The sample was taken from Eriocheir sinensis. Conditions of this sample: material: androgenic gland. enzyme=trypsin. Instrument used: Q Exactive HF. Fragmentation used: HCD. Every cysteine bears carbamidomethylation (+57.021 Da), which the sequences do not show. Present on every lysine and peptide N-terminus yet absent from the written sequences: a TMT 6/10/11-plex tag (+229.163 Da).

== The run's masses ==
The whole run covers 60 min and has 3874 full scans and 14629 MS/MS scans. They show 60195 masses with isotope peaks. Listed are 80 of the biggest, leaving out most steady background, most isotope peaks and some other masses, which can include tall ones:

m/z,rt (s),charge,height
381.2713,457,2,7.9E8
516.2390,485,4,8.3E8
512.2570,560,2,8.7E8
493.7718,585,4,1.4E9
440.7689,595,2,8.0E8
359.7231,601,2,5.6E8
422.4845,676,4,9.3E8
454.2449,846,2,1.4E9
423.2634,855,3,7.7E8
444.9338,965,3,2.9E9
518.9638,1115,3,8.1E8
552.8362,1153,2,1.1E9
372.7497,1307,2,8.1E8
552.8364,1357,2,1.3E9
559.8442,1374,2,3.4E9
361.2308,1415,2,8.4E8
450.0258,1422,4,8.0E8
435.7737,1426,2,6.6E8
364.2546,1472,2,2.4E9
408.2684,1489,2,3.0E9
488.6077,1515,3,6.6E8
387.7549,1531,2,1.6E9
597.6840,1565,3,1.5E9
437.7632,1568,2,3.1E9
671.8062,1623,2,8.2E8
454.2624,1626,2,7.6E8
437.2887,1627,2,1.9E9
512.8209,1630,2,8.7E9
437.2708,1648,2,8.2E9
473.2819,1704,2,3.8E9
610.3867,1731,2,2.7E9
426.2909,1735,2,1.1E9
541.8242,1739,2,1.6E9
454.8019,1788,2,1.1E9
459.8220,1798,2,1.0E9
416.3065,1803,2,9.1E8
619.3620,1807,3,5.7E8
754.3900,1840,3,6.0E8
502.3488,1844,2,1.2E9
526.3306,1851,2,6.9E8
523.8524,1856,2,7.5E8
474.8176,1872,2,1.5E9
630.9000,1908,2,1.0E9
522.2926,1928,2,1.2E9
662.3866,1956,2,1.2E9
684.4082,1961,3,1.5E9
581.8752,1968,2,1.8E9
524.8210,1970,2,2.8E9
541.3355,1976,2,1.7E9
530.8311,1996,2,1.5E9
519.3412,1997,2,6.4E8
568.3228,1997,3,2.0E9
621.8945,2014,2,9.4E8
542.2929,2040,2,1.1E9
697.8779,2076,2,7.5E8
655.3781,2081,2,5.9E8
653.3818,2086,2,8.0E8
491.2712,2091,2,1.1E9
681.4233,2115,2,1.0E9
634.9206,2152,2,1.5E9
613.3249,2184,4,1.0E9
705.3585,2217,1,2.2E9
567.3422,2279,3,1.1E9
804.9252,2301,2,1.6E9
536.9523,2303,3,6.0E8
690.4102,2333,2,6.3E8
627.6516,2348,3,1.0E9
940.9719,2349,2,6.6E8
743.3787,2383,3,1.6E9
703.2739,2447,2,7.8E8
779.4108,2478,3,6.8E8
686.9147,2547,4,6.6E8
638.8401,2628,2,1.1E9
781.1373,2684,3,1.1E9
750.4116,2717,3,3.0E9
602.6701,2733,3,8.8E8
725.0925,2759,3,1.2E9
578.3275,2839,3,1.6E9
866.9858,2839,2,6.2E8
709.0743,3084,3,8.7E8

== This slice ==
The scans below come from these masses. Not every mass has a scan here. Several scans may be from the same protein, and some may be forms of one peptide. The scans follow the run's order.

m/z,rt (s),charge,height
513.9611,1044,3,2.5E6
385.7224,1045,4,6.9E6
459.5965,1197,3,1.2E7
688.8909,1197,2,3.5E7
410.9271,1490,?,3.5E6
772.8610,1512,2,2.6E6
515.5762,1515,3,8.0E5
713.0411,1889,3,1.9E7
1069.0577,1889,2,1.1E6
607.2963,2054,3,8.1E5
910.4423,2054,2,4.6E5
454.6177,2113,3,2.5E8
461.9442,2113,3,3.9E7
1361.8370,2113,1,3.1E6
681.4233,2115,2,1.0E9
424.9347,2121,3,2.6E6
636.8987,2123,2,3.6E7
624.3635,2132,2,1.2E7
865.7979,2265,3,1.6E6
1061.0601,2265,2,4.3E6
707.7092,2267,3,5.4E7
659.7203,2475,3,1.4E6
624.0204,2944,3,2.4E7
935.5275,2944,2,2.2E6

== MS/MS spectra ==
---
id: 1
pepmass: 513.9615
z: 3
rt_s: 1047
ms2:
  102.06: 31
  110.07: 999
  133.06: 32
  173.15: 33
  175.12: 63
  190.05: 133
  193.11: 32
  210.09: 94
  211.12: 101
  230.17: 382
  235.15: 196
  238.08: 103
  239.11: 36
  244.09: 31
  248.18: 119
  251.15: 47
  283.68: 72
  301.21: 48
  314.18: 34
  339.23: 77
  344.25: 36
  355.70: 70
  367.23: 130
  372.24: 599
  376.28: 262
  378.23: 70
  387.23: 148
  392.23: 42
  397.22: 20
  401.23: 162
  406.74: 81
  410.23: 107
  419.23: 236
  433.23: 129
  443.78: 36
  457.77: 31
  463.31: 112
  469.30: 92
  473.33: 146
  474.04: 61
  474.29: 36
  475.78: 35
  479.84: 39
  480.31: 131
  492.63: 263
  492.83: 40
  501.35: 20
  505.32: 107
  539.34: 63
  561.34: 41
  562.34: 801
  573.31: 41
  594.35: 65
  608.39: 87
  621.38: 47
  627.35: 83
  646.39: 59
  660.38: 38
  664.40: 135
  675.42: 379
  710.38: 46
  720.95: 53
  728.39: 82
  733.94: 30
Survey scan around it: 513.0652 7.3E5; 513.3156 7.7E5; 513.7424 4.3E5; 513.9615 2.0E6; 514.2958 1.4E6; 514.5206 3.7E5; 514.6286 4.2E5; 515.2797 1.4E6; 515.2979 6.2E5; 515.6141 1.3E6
Top hit: HLM(ox)THLGEK
Estimated probability: 0.99
Alternative assignments: none
From: Myosin essential light chain (I6LKT3, Eriocheir sinensis)
Ions assigned: imm(H) = 110.07 | y3 = 562.34 | tag ion = 230.17 | y4 = 675.42 | precursor-CH4SO 3+ = 492.63 | y1 = 376.28 | b4-CH4SO = 664.40 | b2 = 480.31 | b1 = 367.23 | b5 2+ = 433.23 | y2 = 505.32 | TH-CO internal = 211.12 | b3 = 627.35 | b4 = 728.39 | y5 2+ = 406.74 | a1 = 339.23 | b4-H2O 2+ = 355.70 | HL internal = 251.15 | b4-H2O = 710.38 | TH internal = 239.11 | b3 2+ = 314.18 | imm(E) = 102.06

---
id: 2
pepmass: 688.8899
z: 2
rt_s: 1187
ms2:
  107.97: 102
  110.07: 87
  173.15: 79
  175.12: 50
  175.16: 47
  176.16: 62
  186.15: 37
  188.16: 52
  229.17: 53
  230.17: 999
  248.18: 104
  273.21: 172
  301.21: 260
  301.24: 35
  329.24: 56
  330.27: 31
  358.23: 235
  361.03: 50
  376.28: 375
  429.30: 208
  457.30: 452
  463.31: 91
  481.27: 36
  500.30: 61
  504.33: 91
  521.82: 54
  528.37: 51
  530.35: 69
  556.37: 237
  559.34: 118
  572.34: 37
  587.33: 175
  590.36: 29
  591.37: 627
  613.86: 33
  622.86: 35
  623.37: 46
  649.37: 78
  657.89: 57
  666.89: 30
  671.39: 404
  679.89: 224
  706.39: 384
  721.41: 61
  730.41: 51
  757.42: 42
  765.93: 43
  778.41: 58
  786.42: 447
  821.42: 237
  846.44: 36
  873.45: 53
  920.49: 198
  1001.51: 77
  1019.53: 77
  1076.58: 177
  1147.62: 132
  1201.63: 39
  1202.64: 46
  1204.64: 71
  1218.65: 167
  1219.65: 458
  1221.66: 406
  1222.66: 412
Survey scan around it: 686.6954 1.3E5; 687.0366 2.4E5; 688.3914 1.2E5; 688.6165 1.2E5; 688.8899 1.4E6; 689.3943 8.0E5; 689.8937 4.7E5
Top hit: AGVVDDSQK
Estimated probability: 0.99
Alternative assignments: none
From: 14-3-3 protein zeta (A0A977P2M0, Eriocheir sinensis)
Ions assigned: tag ion = 230.17 | y3 = 591.37 | b3 = 457.30 | b6 = 786.42 | b5 = 671.39 | y4 = 706.39 | y1 = 376.28 | b1 = 301.21 | y5 = 821.42 | b4 = 556.37 | b2 = 358.23 | precursor-H2O 2+ = 679.89 | a3 = 429.30 | y6 = 920.49 | y8 = 1076.58 | a1 = 273.21 | y2 = 504.33 | b8 = 1001.51 | b7 = 873.45 | a4 = 528.37

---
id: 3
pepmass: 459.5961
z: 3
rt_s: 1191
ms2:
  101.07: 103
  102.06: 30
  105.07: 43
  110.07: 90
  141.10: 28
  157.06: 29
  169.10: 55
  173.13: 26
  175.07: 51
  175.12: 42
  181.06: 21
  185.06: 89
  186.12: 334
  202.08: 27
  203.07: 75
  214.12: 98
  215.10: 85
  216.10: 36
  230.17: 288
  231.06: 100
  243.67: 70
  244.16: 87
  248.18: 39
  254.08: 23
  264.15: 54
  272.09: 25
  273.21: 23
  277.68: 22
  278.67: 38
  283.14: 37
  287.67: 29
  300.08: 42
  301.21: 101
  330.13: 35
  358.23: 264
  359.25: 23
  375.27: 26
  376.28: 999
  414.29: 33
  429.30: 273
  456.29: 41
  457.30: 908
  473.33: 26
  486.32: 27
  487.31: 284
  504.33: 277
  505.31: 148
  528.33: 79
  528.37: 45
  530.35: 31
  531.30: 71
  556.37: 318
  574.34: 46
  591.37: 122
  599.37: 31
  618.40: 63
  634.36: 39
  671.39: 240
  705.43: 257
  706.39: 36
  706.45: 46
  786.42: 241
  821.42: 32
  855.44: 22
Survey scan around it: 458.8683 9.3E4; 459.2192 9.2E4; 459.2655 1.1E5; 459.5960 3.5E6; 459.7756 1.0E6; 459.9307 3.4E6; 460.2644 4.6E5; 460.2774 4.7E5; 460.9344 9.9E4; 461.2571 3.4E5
The same neutral mass as scan 2, at another charge and at about the same time. The peaks in common include scan 2's b4, b5, b6, y1, y2, y3, y4 and y5.
Top hit: AGVVDDSQK
Estimated probability: 0.99
Alternative assignments: none
From: 14-3-3 protein zeta (A0A977P2M0, Eriocheir sinensis)
Ions assigned: y1 = 376.28 | b3 = 457.30 | b4 = 556.37 | tag ion = 230.17 | y2-NH3 = 487.31 | y2 = 504.33 | a3 = 429.30 | b2 = 358.23 | b6 = 786.42 | b5 = 671.39 | y3 = 591.37 | imm(Q) = 101.07 | b1 = 301.21 | DD internal = 231.06 | DS-H2O internal = 185.06 | y2-NH3 2+ = 244.16 | VD internal = 215.10 | DS internal = 203.07 | DS-CO internal = 175.07 | y3-NH3 = 574.34 | a4 = 528.37 | y4 = 706.39 | SQ internal = 216.10 | VDD internal = 330.13 | y5 = 821.42 | y3-NH3 2+ = 287.67 | y2-H2O = 486.32 | y1-NH3 = 359.25 | a1 = 273.21 | b7-H2O = 855.44

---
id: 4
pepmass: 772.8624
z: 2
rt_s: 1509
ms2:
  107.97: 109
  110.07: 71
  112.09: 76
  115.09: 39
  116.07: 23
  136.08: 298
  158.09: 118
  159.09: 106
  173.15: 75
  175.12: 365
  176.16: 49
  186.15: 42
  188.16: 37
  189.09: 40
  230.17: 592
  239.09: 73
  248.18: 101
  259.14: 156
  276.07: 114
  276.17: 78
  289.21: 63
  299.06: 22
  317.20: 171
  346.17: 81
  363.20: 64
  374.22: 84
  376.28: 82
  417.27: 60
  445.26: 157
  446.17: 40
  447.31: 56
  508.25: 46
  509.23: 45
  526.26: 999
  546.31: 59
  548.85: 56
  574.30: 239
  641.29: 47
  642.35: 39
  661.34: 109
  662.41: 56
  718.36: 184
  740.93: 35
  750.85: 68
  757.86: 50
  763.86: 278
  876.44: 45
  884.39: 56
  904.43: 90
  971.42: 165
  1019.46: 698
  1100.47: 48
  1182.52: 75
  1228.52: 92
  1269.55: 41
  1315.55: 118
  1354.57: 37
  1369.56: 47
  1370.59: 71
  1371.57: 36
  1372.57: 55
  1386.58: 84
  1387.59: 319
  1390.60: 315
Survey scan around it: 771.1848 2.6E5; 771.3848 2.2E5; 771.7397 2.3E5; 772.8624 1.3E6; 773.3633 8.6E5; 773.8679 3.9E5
Top hit: SGAESGWDYSTR
Estimated probability: 0.99
Alternative assignments: none
From: Trehalase (A0A8F9RAK8, Eriocheir sinensis)
Ions assigned: y4 = 526.26 | b8 = 1019.46 | tag ion = 230.17 | y1 = 175.12 | imm(Y) = 136.08 | precursor-H2O 2+ = 763.86 | b4 = 574.30 | b6 = 718.36 | b1 = 317.20 | y8 = 971.42 | b3 = 445.26 | y2-NH3 = 259.14 | y1-NH3 = 158.09 | b5 = 661.34 | imm(W) = 159.09 | y11 = 1228.52 | b7 = 904.43 | b2 = 374.22 | y3-NH3 = 346.17 | y2 = 276.17 | imm(R-NH3) = 112.09 | b9 = 1182.52 | b11 = 1370.59 | y3 = 363.20 | a1 = 289.21 | a3 = 417.27 | a4 = 546.31 | y7 = 884.39 | y9 = 1100.47 | y5 = 641.29 | y4-H2O = 508.25 | y4-NH3 = 509.23 | a7 = 876.44 | b10 = 1269.55 | ST internal = 189.09 | SGWD internal = 446.17

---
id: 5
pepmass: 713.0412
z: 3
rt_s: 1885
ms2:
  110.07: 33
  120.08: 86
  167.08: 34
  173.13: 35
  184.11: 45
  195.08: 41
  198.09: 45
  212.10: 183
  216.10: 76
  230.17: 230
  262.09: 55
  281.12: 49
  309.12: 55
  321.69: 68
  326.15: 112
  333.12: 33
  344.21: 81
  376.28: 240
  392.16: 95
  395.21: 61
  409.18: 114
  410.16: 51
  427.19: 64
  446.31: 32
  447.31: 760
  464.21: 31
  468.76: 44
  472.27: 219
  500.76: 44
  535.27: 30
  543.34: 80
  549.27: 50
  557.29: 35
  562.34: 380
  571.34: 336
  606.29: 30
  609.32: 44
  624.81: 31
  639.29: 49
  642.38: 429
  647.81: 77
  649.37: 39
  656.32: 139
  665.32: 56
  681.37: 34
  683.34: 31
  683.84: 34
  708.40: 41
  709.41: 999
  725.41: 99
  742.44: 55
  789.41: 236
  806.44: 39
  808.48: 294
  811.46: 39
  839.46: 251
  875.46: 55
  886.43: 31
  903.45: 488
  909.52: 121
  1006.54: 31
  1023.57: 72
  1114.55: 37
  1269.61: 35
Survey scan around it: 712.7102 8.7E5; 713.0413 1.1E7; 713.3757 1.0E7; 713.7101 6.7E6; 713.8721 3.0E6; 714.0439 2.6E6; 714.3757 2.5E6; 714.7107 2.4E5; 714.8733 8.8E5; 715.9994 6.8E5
Top hit: NQVAM(ox)NPNNTVFDAK
Estimated probability: 0.99
Alternative assignments: none
From: Heat shock 70 kDa protein cognate 4 (HSP70, B5AMI7, Eriocheir sinensis)
Ions assigned: y4 = 709.41 | y2 = 447.31 | b6 = 903.45 | b4 = 642.38 | y3 = 562.34 | b3 = 571.34 | y5 = 808.48 | b6-CH4SO = 839.46 | y1 = 376.28 | b5 = 789.41 | tag ion = 230.17 | b2 = 472.27 | NP internal = 212.10 | y6 = 909.52 | NPN internal = 326.15 | b5-CH4SO = 725.41 | imm(F) = 120.08 | b1 = 344.21 | a3 = 543.34 | NT internal = 216.10 | y7 = 1023.57 | PNNT internal = 427.19 | a6 = 875.46 | M(ox)N internal = 262.09 | NT-H2O internal = 198.09 | NP-CO internal = 184.11 | y9-NH3 2+ = 609.32 | b8 = 1114.55 | AM(ox)N internal = 333.12 | y7-NH3 = 1006.54 | b6-NH3 = 886.43

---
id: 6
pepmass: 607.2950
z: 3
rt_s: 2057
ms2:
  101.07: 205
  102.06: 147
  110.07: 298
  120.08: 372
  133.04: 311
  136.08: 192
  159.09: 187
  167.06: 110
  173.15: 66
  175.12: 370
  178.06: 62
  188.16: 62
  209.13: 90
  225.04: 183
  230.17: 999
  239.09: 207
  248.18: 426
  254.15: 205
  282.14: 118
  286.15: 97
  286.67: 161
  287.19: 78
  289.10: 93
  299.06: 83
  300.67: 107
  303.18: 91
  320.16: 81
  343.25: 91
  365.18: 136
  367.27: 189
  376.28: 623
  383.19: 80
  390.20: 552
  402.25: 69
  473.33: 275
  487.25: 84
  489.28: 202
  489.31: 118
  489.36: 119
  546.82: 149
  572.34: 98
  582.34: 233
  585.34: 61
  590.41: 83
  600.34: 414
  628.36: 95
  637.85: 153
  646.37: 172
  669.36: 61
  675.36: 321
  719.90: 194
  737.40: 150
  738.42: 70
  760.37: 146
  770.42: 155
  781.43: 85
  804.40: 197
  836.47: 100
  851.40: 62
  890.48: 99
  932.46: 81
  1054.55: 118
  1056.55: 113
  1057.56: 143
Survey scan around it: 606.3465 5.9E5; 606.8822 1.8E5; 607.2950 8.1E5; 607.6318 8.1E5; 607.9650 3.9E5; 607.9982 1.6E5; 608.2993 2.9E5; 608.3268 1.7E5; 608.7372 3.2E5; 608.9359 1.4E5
Top hit: CPLCQQEWSVQR
Estimated probability: 0.99
Alternative assignments: none
From: RING-box protein 2 (RBX2, J9PCS3, Eriocheir sinensis)
Ions assigned: tag ion = 230.17 | b1 = 390.20 | b3 = 600.34 | y1 = 175.12 | y5 = 675.36 | imm(C(cam)) = 133.04 | imm(Q) = 101.07 | y4 = 489.28 | y6 = 804.40 | imm(W) = 159.09 | imm(E) = 102.06 | b4 = 760.37 | a3 = 572.34 | y2-NH3 = 286.15 | y2 = 303.18 | b2 = 487.25 | y7 = 932.46 | y3 = 402.25

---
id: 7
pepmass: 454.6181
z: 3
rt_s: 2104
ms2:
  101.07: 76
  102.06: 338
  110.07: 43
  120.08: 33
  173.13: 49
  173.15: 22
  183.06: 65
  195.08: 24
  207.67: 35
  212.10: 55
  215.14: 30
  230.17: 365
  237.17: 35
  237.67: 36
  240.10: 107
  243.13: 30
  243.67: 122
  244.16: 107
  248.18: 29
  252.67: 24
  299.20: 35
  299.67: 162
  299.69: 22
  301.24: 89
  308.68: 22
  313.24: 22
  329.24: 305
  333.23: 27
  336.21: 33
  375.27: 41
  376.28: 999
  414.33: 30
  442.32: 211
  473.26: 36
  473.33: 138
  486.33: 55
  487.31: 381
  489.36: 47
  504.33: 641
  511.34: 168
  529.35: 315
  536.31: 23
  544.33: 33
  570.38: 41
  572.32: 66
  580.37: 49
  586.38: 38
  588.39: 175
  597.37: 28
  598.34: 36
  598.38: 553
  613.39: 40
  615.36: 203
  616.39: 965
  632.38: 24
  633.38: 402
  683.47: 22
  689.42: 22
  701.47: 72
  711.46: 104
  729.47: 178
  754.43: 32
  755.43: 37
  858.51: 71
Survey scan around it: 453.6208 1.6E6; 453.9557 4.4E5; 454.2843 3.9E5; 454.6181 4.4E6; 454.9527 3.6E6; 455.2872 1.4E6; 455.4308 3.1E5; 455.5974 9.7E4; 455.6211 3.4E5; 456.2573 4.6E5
Top hit: VISSIEQK
Estimated probability: 0.99
Alternative assignments: none
From: 14-3-3 protein zeta (A0A977P2M0, Eriocheir sinensis)
Ions assigned: y1 = 376.28 | b4 = 616.39 | y2 = 504.33 | b4-H2O = 598.38 | y3 = 633.38 | y2-NH3 = 487.31 | tag ion = 230.17 | imm(E) = 102.06 | b3 = 529.35 | b1 = 329.24 | b2 = 442.32 | y3-H2O = 615.36 | b5 = 729.47 | a4 = 588.39 | b3-H2O = 511.34 | y2-NH3 2+ = 244.16 | b5-H2O = 711.46 | a1 = 301.24 | imm(Q) = 101.07 | a5 = 701.47 | b6 = 858.51 | y2-H2O = 486.33 | IE-CO internal = 215.14 | a2 = 414.33 | IE internal = 243.13 | y2 2+ = 252.67 | y3-NH3 2+ = 308.68

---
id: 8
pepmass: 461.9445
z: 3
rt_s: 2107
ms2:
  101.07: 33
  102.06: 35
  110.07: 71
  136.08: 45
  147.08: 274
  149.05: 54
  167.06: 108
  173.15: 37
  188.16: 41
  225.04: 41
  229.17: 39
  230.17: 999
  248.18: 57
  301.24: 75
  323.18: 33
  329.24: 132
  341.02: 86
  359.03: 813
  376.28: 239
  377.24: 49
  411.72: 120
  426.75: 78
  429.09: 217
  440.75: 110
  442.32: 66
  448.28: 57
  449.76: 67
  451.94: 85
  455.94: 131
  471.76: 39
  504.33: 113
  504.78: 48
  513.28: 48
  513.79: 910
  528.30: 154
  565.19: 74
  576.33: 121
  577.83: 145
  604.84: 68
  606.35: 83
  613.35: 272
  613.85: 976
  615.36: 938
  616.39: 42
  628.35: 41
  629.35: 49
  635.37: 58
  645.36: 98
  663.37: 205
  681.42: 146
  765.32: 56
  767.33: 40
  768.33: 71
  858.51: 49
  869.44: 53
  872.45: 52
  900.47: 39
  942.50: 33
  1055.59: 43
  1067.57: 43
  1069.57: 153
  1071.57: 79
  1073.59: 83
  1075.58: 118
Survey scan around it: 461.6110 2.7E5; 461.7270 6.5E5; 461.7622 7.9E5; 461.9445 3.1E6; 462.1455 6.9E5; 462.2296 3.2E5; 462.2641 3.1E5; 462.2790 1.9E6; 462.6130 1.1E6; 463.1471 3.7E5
Top hit: VISSIEQK plus a sodium ion in place of a proton (+21.982 Da), site not determined
Estimated probability: 0.40
Alternative assignments: anything else (confidence 0.60)
From: 14-3-3 protein zeta (A0A977P2M0, Eriocheir sinensis), if the peptide is right
Ions assigned: tag ion = 230.17 | y1 = 376.28 | y7 2+ = 528.30 | b1 = 329.24 | precursor-H2O 3+ = 455.94 | y2 = 504.33 | a1 = 301.24 | b2 = 442.32 | y7 = 1055.59 | b4 = 616.39 | y6 2+ = 471.76 | y6 = 942.50 | imm(Q) = 101.07

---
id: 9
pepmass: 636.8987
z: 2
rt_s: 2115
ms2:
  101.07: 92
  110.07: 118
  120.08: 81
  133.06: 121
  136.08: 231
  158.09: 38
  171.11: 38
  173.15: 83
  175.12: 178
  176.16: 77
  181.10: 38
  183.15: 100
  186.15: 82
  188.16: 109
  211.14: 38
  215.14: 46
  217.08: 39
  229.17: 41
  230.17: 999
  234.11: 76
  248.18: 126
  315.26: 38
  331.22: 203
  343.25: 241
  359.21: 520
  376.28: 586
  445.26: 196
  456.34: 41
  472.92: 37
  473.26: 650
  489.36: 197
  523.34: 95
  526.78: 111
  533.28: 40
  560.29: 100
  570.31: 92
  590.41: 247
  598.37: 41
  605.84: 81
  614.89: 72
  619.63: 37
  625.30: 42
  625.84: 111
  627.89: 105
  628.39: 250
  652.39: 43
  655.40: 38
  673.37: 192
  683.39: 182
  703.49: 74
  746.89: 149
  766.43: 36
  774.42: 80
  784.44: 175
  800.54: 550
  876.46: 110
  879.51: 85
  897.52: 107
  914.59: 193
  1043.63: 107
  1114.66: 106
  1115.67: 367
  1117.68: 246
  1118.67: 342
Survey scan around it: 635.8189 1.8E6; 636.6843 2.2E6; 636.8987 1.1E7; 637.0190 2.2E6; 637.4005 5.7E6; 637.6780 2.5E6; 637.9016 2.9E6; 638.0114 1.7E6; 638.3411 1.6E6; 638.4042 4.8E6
Top hit: ENPLTIK
Estimated probability: 0.98
Alternative assignments: none
From: TEP1-F (D7NQT0, Eriocheir sinensis)
Ions assigned: tag ion = 230.17 | b2 = 473.26 | y1 = 376.28 | y5 = 800.54 | b1 = 359.21 | precursor-NH3 2+ = 628.39 | y3 = 590.41 | a1 = 331.22 | y2 = 489.36 | a2 = 445.26 | y6 = 914.59 | b4 = 683.39 | b5 = 784.44 | b6 = 897.52 | precursor-H2O 2+ = 627.89 | PL-CO internal = 183.15 | b3 = 570.31 | b6-H2O = 879.51 | y4 = 703.49 | LT internal = 215.14 | PL internal = 211.14 | a4 = 655.40 | b5-H2O = 766.43

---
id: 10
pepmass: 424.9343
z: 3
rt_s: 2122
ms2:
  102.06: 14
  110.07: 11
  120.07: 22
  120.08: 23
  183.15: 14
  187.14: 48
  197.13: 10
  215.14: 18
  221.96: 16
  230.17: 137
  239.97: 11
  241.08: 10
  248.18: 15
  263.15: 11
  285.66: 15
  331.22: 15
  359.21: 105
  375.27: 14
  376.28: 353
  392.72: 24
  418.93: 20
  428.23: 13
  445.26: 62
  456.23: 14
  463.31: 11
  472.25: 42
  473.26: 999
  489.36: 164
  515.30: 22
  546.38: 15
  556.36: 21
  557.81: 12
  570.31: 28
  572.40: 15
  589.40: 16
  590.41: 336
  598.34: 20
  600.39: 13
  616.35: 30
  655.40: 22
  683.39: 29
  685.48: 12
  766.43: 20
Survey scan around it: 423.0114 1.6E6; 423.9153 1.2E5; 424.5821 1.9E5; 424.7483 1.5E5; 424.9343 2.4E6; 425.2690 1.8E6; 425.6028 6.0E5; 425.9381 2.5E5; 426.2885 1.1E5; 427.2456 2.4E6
The same neutral mass as scan 9, at another charge and at about the same time. Recurring here: that scan's b1, b2, b3, b4, y1, y2 and y3.
Top hit: ENPLTIK
Estimated probability: 0.99
Alternative assignments: none
From: TEP1-F (D7NQT0, Eriocheir sinensis)
Ions assigned: b2 = 473.26 | y1 = 376.28 | y3 = 590.41 | y2 = 489.36 | tag ion = 230.17 | b1 = 359.21 | a2 = 445.26 | LT-CO internal = 187.14 | b4 = 683.39 | b3 = 570.31 | a4 = 655.40 | precursor-H2O 3+ = 418.93 | b5-H2O = 766.43 | LT internal = 215.14 | y3-H2O = 572.40 | a1 = 331.22 | imm(E) = 102.06 | b2-NH3 = 456.23 | y4-H2O = 685.48 | LT-H2O internal = 197.13

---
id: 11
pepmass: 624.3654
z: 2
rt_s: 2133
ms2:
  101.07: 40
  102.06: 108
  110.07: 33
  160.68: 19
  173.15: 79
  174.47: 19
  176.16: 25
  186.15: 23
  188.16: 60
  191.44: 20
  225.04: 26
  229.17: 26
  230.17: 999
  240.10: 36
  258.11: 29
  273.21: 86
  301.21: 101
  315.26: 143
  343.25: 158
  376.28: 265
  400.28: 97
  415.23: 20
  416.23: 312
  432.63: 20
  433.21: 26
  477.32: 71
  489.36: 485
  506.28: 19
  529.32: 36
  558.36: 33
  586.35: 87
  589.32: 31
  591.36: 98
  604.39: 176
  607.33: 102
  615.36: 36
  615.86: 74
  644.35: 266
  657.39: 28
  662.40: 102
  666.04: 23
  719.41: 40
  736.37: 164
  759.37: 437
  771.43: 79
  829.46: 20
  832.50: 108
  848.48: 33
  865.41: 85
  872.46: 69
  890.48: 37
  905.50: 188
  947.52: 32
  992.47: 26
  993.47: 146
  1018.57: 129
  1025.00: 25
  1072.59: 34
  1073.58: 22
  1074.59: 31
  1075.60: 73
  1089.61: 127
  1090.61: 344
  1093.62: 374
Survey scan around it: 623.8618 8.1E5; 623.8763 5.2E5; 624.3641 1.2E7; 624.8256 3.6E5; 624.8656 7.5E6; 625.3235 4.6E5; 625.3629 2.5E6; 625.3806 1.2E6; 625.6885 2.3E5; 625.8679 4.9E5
Top hit: ADLDDLK
Estimated probability: 0.98
Alternative assignments: none
From: Epoxide hydrolase (JHEH, A0A7D5LYE8, Eriocheir sinensis)
Ions assigned: tag ion = 230.17 | y2 = 489.36 | b5 = 759.37 | b2 = 416.23 | b4 = 644.35 | y1 = 376.28 | y3 = 604.39 | y5 = 832.50 | b1 = 301.21 | a1 = 273.21 | b6 = 872.46 | y4 = 719.41 | precursor-H2O 2+ = 615.36 | b3 = 529.32 | y6 = 947.52

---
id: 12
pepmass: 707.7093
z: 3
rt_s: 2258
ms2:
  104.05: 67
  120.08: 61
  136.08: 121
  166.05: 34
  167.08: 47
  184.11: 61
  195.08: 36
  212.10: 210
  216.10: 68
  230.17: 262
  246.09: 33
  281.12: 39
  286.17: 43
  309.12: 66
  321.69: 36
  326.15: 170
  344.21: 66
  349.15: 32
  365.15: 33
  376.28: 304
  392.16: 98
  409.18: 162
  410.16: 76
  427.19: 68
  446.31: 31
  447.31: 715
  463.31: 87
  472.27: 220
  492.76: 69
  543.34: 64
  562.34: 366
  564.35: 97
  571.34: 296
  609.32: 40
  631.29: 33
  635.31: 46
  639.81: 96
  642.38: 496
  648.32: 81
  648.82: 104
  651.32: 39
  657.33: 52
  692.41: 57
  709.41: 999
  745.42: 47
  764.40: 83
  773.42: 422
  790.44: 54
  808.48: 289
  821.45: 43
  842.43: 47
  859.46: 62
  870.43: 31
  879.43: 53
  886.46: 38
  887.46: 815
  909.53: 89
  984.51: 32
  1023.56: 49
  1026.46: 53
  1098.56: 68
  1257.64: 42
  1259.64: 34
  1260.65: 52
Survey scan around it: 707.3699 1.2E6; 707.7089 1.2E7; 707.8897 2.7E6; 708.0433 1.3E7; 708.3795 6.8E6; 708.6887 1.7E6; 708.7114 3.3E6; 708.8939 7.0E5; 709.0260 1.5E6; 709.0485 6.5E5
Relative to scan 5, this peptide measures about 16.00 Da lighter. Recurring here: scan 5's b4, y1, y2, y3, y4, y5, y6 and y7. Shifted by that mass: scan 5's b5 to 773.42, b6 to 887.46, b8 to 1098.56.
Top hit: NQVAMNPNNTVFDAK
Estimated probability: 0.99
Alternative assignments: none
From: Heat shock 70 kDa protein cognate 4 (HSP70, B5AMI7, Eriocheir sinensis)
Ions assigned: y4 = 709.41 | b6 = 887.46 | y2 = 447.31 | b4 = 642.38 | b5 = 773.42 | y3 = 562.34 | y1 = 376.28 | b3 = 571.34 | y5 = 808.48 | tag ion = 230.17 | b2 = 472.27 | NP internal = 212.10 | NPN internal = 326.15 | y6 = 909.53 | PNNT internal = 427.19 | NT internal = 216.10 | b8 = 1098.56 | imm(M) = 104.05 | b1 = 344.21 | a3 = 543.34 | a6 = 859.46 | imm(F) = 120.08 | NP-CO internal = 184.11 | y7 = 1023.56 | a5 = 745.42 | y9-NH3 2+ = 609.32 | MN internal = 246.09 | b7 = 984.51 | b6-NH3 = 870.43

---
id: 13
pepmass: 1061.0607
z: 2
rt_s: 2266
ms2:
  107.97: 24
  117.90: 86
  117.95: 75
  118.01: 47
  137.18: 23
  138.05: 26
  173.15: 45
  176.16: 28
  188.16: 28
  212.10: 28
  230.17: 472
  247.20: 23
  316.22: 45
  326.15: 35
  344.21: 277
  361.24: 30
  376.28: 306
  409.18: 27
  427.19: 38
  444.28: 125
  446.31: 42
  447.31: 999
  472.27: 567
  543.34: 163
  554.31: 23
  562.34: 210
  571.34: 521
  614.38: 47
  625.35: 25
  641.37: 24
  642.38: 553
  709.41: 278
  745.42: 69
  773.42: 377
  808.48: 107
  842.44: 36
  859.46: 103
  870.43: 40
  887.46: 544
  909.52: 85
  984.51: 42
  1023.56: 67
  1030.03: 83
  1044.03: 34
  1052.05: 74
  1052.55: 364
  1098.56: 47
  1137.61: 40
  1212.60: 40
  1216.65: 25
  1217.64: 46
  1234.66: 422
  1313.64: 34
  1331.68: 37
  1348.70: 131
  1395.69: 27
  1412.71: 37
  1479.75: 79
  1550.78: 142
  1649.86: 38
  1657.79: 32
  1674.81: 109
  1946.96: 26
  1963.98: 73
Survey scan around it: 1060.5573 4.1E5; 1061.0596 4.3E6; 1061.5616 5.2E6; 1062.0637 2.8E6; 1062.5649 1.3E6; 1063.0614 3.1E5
Same neutral mass as scan 12, at another charge and at about the same time. Recurring here: that scan's b8, y1, y2, y3, y4, y5, y6 and y7.
Top hit: NQVAMNPNNTVFDAK
Estimated probability: 0.99
Alternative assignments: none
From: Heat shock 70 kDa protein cognate 4 (HSP70, B5AMI7, Eriocheir sinensis)
Ions assigned: y2 = 447.31 | b2 = 472.27 | b4 = 642.38 | b6 = 887.46 | b3 = 571.34 | tag ion = 230.17 | y9 = 1234.66 | b5 = 773.42 | precursor-NH3 2+ = 1052.55 | y1 = 376.28 | y4 = 709.41 | b1 = 344.21 | y3 = 562.34 | a3 = 543.34 | y12 = 1550.78 | y10 = 1348.70 | a2 = 444.28 | b13 = 1674.81 | y5 = 808.48 | a6 = 859.46 | y6 = 909.52 | y11 = 1479.75 | precursor-H2O 2+ = 1052.05 | a5 = 745.42 | y7 = 1023.56 | b8 = 1098.56 | a4 = 614.38 | y9-NH3 = 1217.64 | a1 = 316.22 | b7 = 984.51 | y8 = 1137.61 | b6-NH3 = 870.43 | b9 = 1212.60 | y13 = 1649.86 | PNNT internal = 427.19 | y10-NH3 = 1331.68 | b11 = 1412.71 | NPN internal = 326.15 | b10 = 1313.64 | b13-NH3 = 1657.79 | NP internal = 212.10 | b11-NH3 = 1395.69 | b4-NH3 = 625.35 | y9-H2O = 1216.65 | b3-NH3 = 554.31

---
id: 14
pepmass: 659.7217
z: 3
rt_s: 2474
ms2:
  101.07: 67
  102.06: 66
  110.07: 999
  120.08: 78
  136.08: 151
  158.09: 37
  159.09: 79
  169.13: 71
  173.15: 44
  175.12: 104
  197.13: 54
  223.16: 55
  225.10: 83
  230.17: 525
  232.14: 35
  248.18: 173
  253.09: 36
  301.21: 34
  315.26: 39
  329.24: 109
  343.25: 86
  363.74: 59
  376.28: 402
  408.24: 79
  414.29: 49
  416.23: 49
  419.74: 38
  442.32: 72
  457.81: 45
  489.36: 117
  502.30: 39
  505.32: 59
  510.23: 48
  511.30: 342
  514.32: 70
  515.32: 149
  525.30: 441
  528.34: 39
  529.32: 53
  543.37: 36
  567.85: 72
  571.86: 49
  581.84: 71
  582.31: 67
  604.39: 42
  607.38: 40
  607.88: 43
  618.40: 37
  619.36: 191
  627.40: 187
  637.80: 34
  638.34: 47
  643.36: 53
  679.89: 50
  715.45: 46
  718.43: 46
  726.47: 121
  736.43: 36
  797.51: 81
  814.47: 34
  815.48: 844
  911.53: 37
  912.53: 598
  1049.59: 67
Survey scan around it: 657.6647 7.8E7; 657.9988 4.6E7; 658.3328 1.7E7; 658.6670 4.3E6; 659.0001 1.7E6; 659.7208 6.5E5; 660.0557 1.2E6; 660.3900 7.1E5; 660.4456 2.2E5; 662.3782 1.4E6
Top hit: AVVQVFEGTPGVDAK selected as M+2
Estimated probability: 0.45
Alternative assignments: anything else (confidence 0.55)
From: Vacuolar proton pump subunit B (VATB, A0A5B9Y2E3, Eriocheir sinensis), if the peptide is right
Ions assigned: y6 = 815.48 | tag ion = 230.17 | y1 = 376.28 | b4 = 627.40 | b5 = 726.47 | y6 2+ = 408.24 | imm(F) = 120.08 | imm(Q) = 101.07 | imm(E) = 102.06 | y5 = 718.43 | b1 = 301.21

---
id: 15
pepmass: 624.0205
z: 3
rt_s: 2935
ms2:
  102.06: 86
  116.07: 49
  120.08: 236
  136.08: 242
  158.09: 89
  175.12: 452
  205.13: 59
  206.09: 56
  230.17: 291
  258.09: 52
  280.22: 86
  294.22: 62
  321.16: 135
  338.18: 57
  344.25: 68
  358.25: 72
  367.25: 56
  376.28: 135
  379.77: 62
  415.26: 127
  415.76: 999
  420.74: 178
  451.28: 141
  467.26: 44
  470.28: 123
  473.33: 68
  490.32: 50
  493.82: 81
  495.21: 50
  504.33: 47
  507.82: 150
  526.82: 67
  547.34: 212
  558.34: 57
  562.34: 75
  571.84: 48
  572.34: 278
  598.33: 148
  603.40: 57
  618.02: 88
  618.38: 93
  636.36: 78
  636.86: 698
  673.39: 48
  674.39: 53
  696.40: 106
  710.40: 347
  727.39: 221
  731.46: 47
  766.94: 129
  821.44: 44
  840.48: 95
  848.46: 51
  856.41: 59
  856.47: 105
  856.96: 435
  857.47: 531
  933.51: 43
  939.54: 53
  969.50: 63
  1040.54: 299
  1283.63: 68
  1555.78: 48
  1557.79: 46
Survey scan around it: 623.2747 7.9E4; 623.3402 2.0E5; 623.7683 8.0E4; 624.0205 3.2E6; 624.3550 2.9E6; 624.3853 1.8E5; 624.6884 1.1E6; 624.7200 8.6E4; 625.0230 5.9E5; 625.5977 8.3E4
Top hit: KGADALEEFLYR
Estimated probability: 0.99
Alternative assignments: none
From: RNA helicase (A0A2H4DJZ2, Eriocheir sinensis)
Ions assigned: b4 2+ = 415.76 | b8 2+ = 636.86 | y1 = 175.12 | b9 2+ = 710.40 | y8 = 1040.54 | tag ion = 230.17 | b7 2+ = 572.34 | imm(Y) = 136.08 | imm(F) = 120.08 | b6 2+ = 507.82 | y4 = 598.33 | b5 2+ = 451.28 | y2-NH3 = 321.16 | b10 2+ = 766.94 | y1-NH3 = 158.09 | precursor-H2O 3+ = 618.02 | imm(E) = 102.06 | b3 2+ = 358.25 | y11 = 1283.63 | y7 = 969.50 | b1 2+ = 294.22 | y6 = 856.41 | y2 = 338.18

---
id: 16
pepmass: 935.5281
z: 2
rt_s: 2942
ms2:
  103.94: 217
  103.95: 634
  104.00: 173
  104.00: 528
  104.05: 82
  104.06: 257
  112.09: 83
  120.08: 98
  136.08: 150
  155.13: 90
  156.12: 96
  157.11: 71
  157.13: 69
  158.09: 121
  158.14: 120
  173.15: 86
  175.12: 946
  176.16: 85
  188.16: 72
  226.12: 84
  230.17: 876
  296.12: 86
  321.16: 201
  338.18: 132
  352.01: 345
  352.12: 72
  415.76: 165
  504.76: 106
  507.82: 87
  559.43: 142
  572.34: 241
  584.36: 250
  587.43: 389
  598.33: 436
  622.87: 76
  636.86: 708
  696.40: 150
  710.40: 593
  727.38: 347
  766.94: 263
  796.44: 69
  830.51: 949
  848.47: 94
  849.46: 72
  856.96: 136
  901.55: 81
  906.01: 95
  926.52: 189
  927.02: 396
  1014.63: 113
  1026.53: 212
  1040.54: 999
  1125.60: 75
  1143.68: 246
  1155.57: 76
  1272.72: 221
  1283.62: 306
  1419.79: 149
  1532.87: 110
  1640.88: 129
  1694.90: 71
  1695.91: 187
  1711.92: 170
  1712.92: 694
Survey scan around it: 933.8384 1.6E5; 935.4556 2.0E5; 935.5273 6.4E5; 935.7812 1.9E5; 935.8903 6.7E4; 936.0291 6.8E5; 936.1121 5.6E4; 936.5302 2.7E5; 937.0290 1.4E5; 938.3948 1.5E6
The same neutral mass as scan 15, in a different charge state and at about the same time. Shared peaks include that scan's b8 2+, b9 2+, b10 2+, y1, y2, y4, y8 and y11.
Top hit: KGADALEEFLYR
Estimated probability: 0.99
Alternative assignments: none
From: RNA helicase (A0A2H4DJZ2, Eriocheir sinensis)
Ions assigned: y8 = 1040.54 | b4 = 830.51 | y1 = 175.12 | tag ion = 230.17 | b8 2+ = 636.86 | b9 2+ = 710.40 | y4 = 598.33 | precursor-NH3 2+ = 927.02 | b1 = 587.43 | y5 = 727.38 | y11 = 1283.62 | b10 2+ = 766.94 | b7 = 1143.68 | b7 2+ = 572.34 | b8 = 1272.72 | y2-NH3 = 321.16 | precursor-H2O 2+ = 926.52 | imm(Y) = 136.08 | b9 = 1419.79 | a1 = 559.43 | y2 = 338.18 | y1-NH3 = 158.09 | b6 = 1014.63 | b10 = 1532.87 | imm(F) = 120.08 | b11 2+ = 848.47 | b6 2+ = 507.82 | imm(R-NH3) = 112.09 | b5 = 901.55 | y9 = 1155.57 | y1-H2O = 157.11

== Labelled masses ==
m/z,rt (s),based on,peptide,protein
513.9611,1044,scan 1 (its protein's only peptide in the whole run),HLM(ox)THLGEK,Myosin essential light chain (I6LKT3) (rests on one peptide)
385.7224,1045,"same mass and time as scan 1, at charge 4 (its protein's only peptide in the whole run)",HLM(ox)THLGEK,Myosin essential light chain (I6LKT3) (rests on one peptide)
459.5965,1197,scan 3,AGVVDDSQK,14-3-3 protein zeta (A0A977P2M0)
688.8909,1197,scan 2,AGVVDDSQK,14-3-3 protein zeta (A0A977P2M0)
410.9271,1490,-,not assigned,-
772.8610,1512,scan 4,SGAESGWDYSTR,Trehalase (A0A8F9RAK8)
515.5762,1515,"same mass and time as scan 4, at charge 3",SGAESGWDYSTR,Trehalase (A0A8F9RAK8)
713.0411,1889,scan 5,NQVAM(ox)NPNNTVFDAK,HSP70
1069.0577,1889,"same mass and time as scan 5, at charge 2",NQVAM(ox)NPNNTVFDAK,HSP70
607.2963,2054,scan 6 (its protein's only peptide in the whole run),CPLCQQEWSVQR,RBX2 (rests on one peptide)
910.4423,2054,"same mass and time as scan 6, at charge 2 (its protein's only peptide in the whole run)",CPLCQQEWSVQR,RBX2 (rests on one peptide)
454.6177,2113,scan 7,VISSIEQK,14-3-3 protein zeta (A0A977P2M0)
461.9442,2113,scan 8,VISSIEQK with a sodium ion in place of a proton (+21.982 Da) (unlocalised) (only a guess),"14-3-3 protein zeta (A0A977P2M0), if the peptide is right"
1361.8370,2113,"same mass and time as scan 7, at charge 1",VISSIEQK,14-3-3 protein zeta (A0A977P2M0)
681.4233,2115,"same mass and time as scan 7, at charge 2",VISSIEQK,14-3-3 protein zeta (A0A977P2M0)
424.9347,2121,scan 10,ENPLTIK,TEP1-F (D7NQT0)
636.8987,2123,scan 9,ENPLTIK,TEP1-F (D7NQT0)
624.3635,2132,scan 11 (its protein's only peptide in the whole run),ADLDDLK,JHEH (rests on one peptide)
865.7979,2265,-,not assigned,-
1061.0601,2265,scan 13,NQVAMNPNNTVFDAK,HSP70
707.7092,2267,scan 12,NQVAMNPNNTVFDAK,HSP70
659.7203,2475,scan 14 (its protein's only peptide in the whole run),AVVQVFEGTPGVDAK selected as M+2 (only a guess),"VATB, if the peptide is right (rests on one peptide)"
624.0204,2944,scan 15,KGADALEEFLYR,RNA helicase (A0A2H4DJZ2)
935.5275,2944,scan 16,KGADALEEFLYR,RNA helicase (A0A2H4DJZ2)

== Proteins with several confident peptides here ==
- Scans 2, 3 and 7: 2 peptides of 14-3-3 protein zeta (A0A977P2M0, Eriocheir sinensis). These scans cover residues 62-69 and 140-148 of its 247 residues. Scan 8 may belong here too.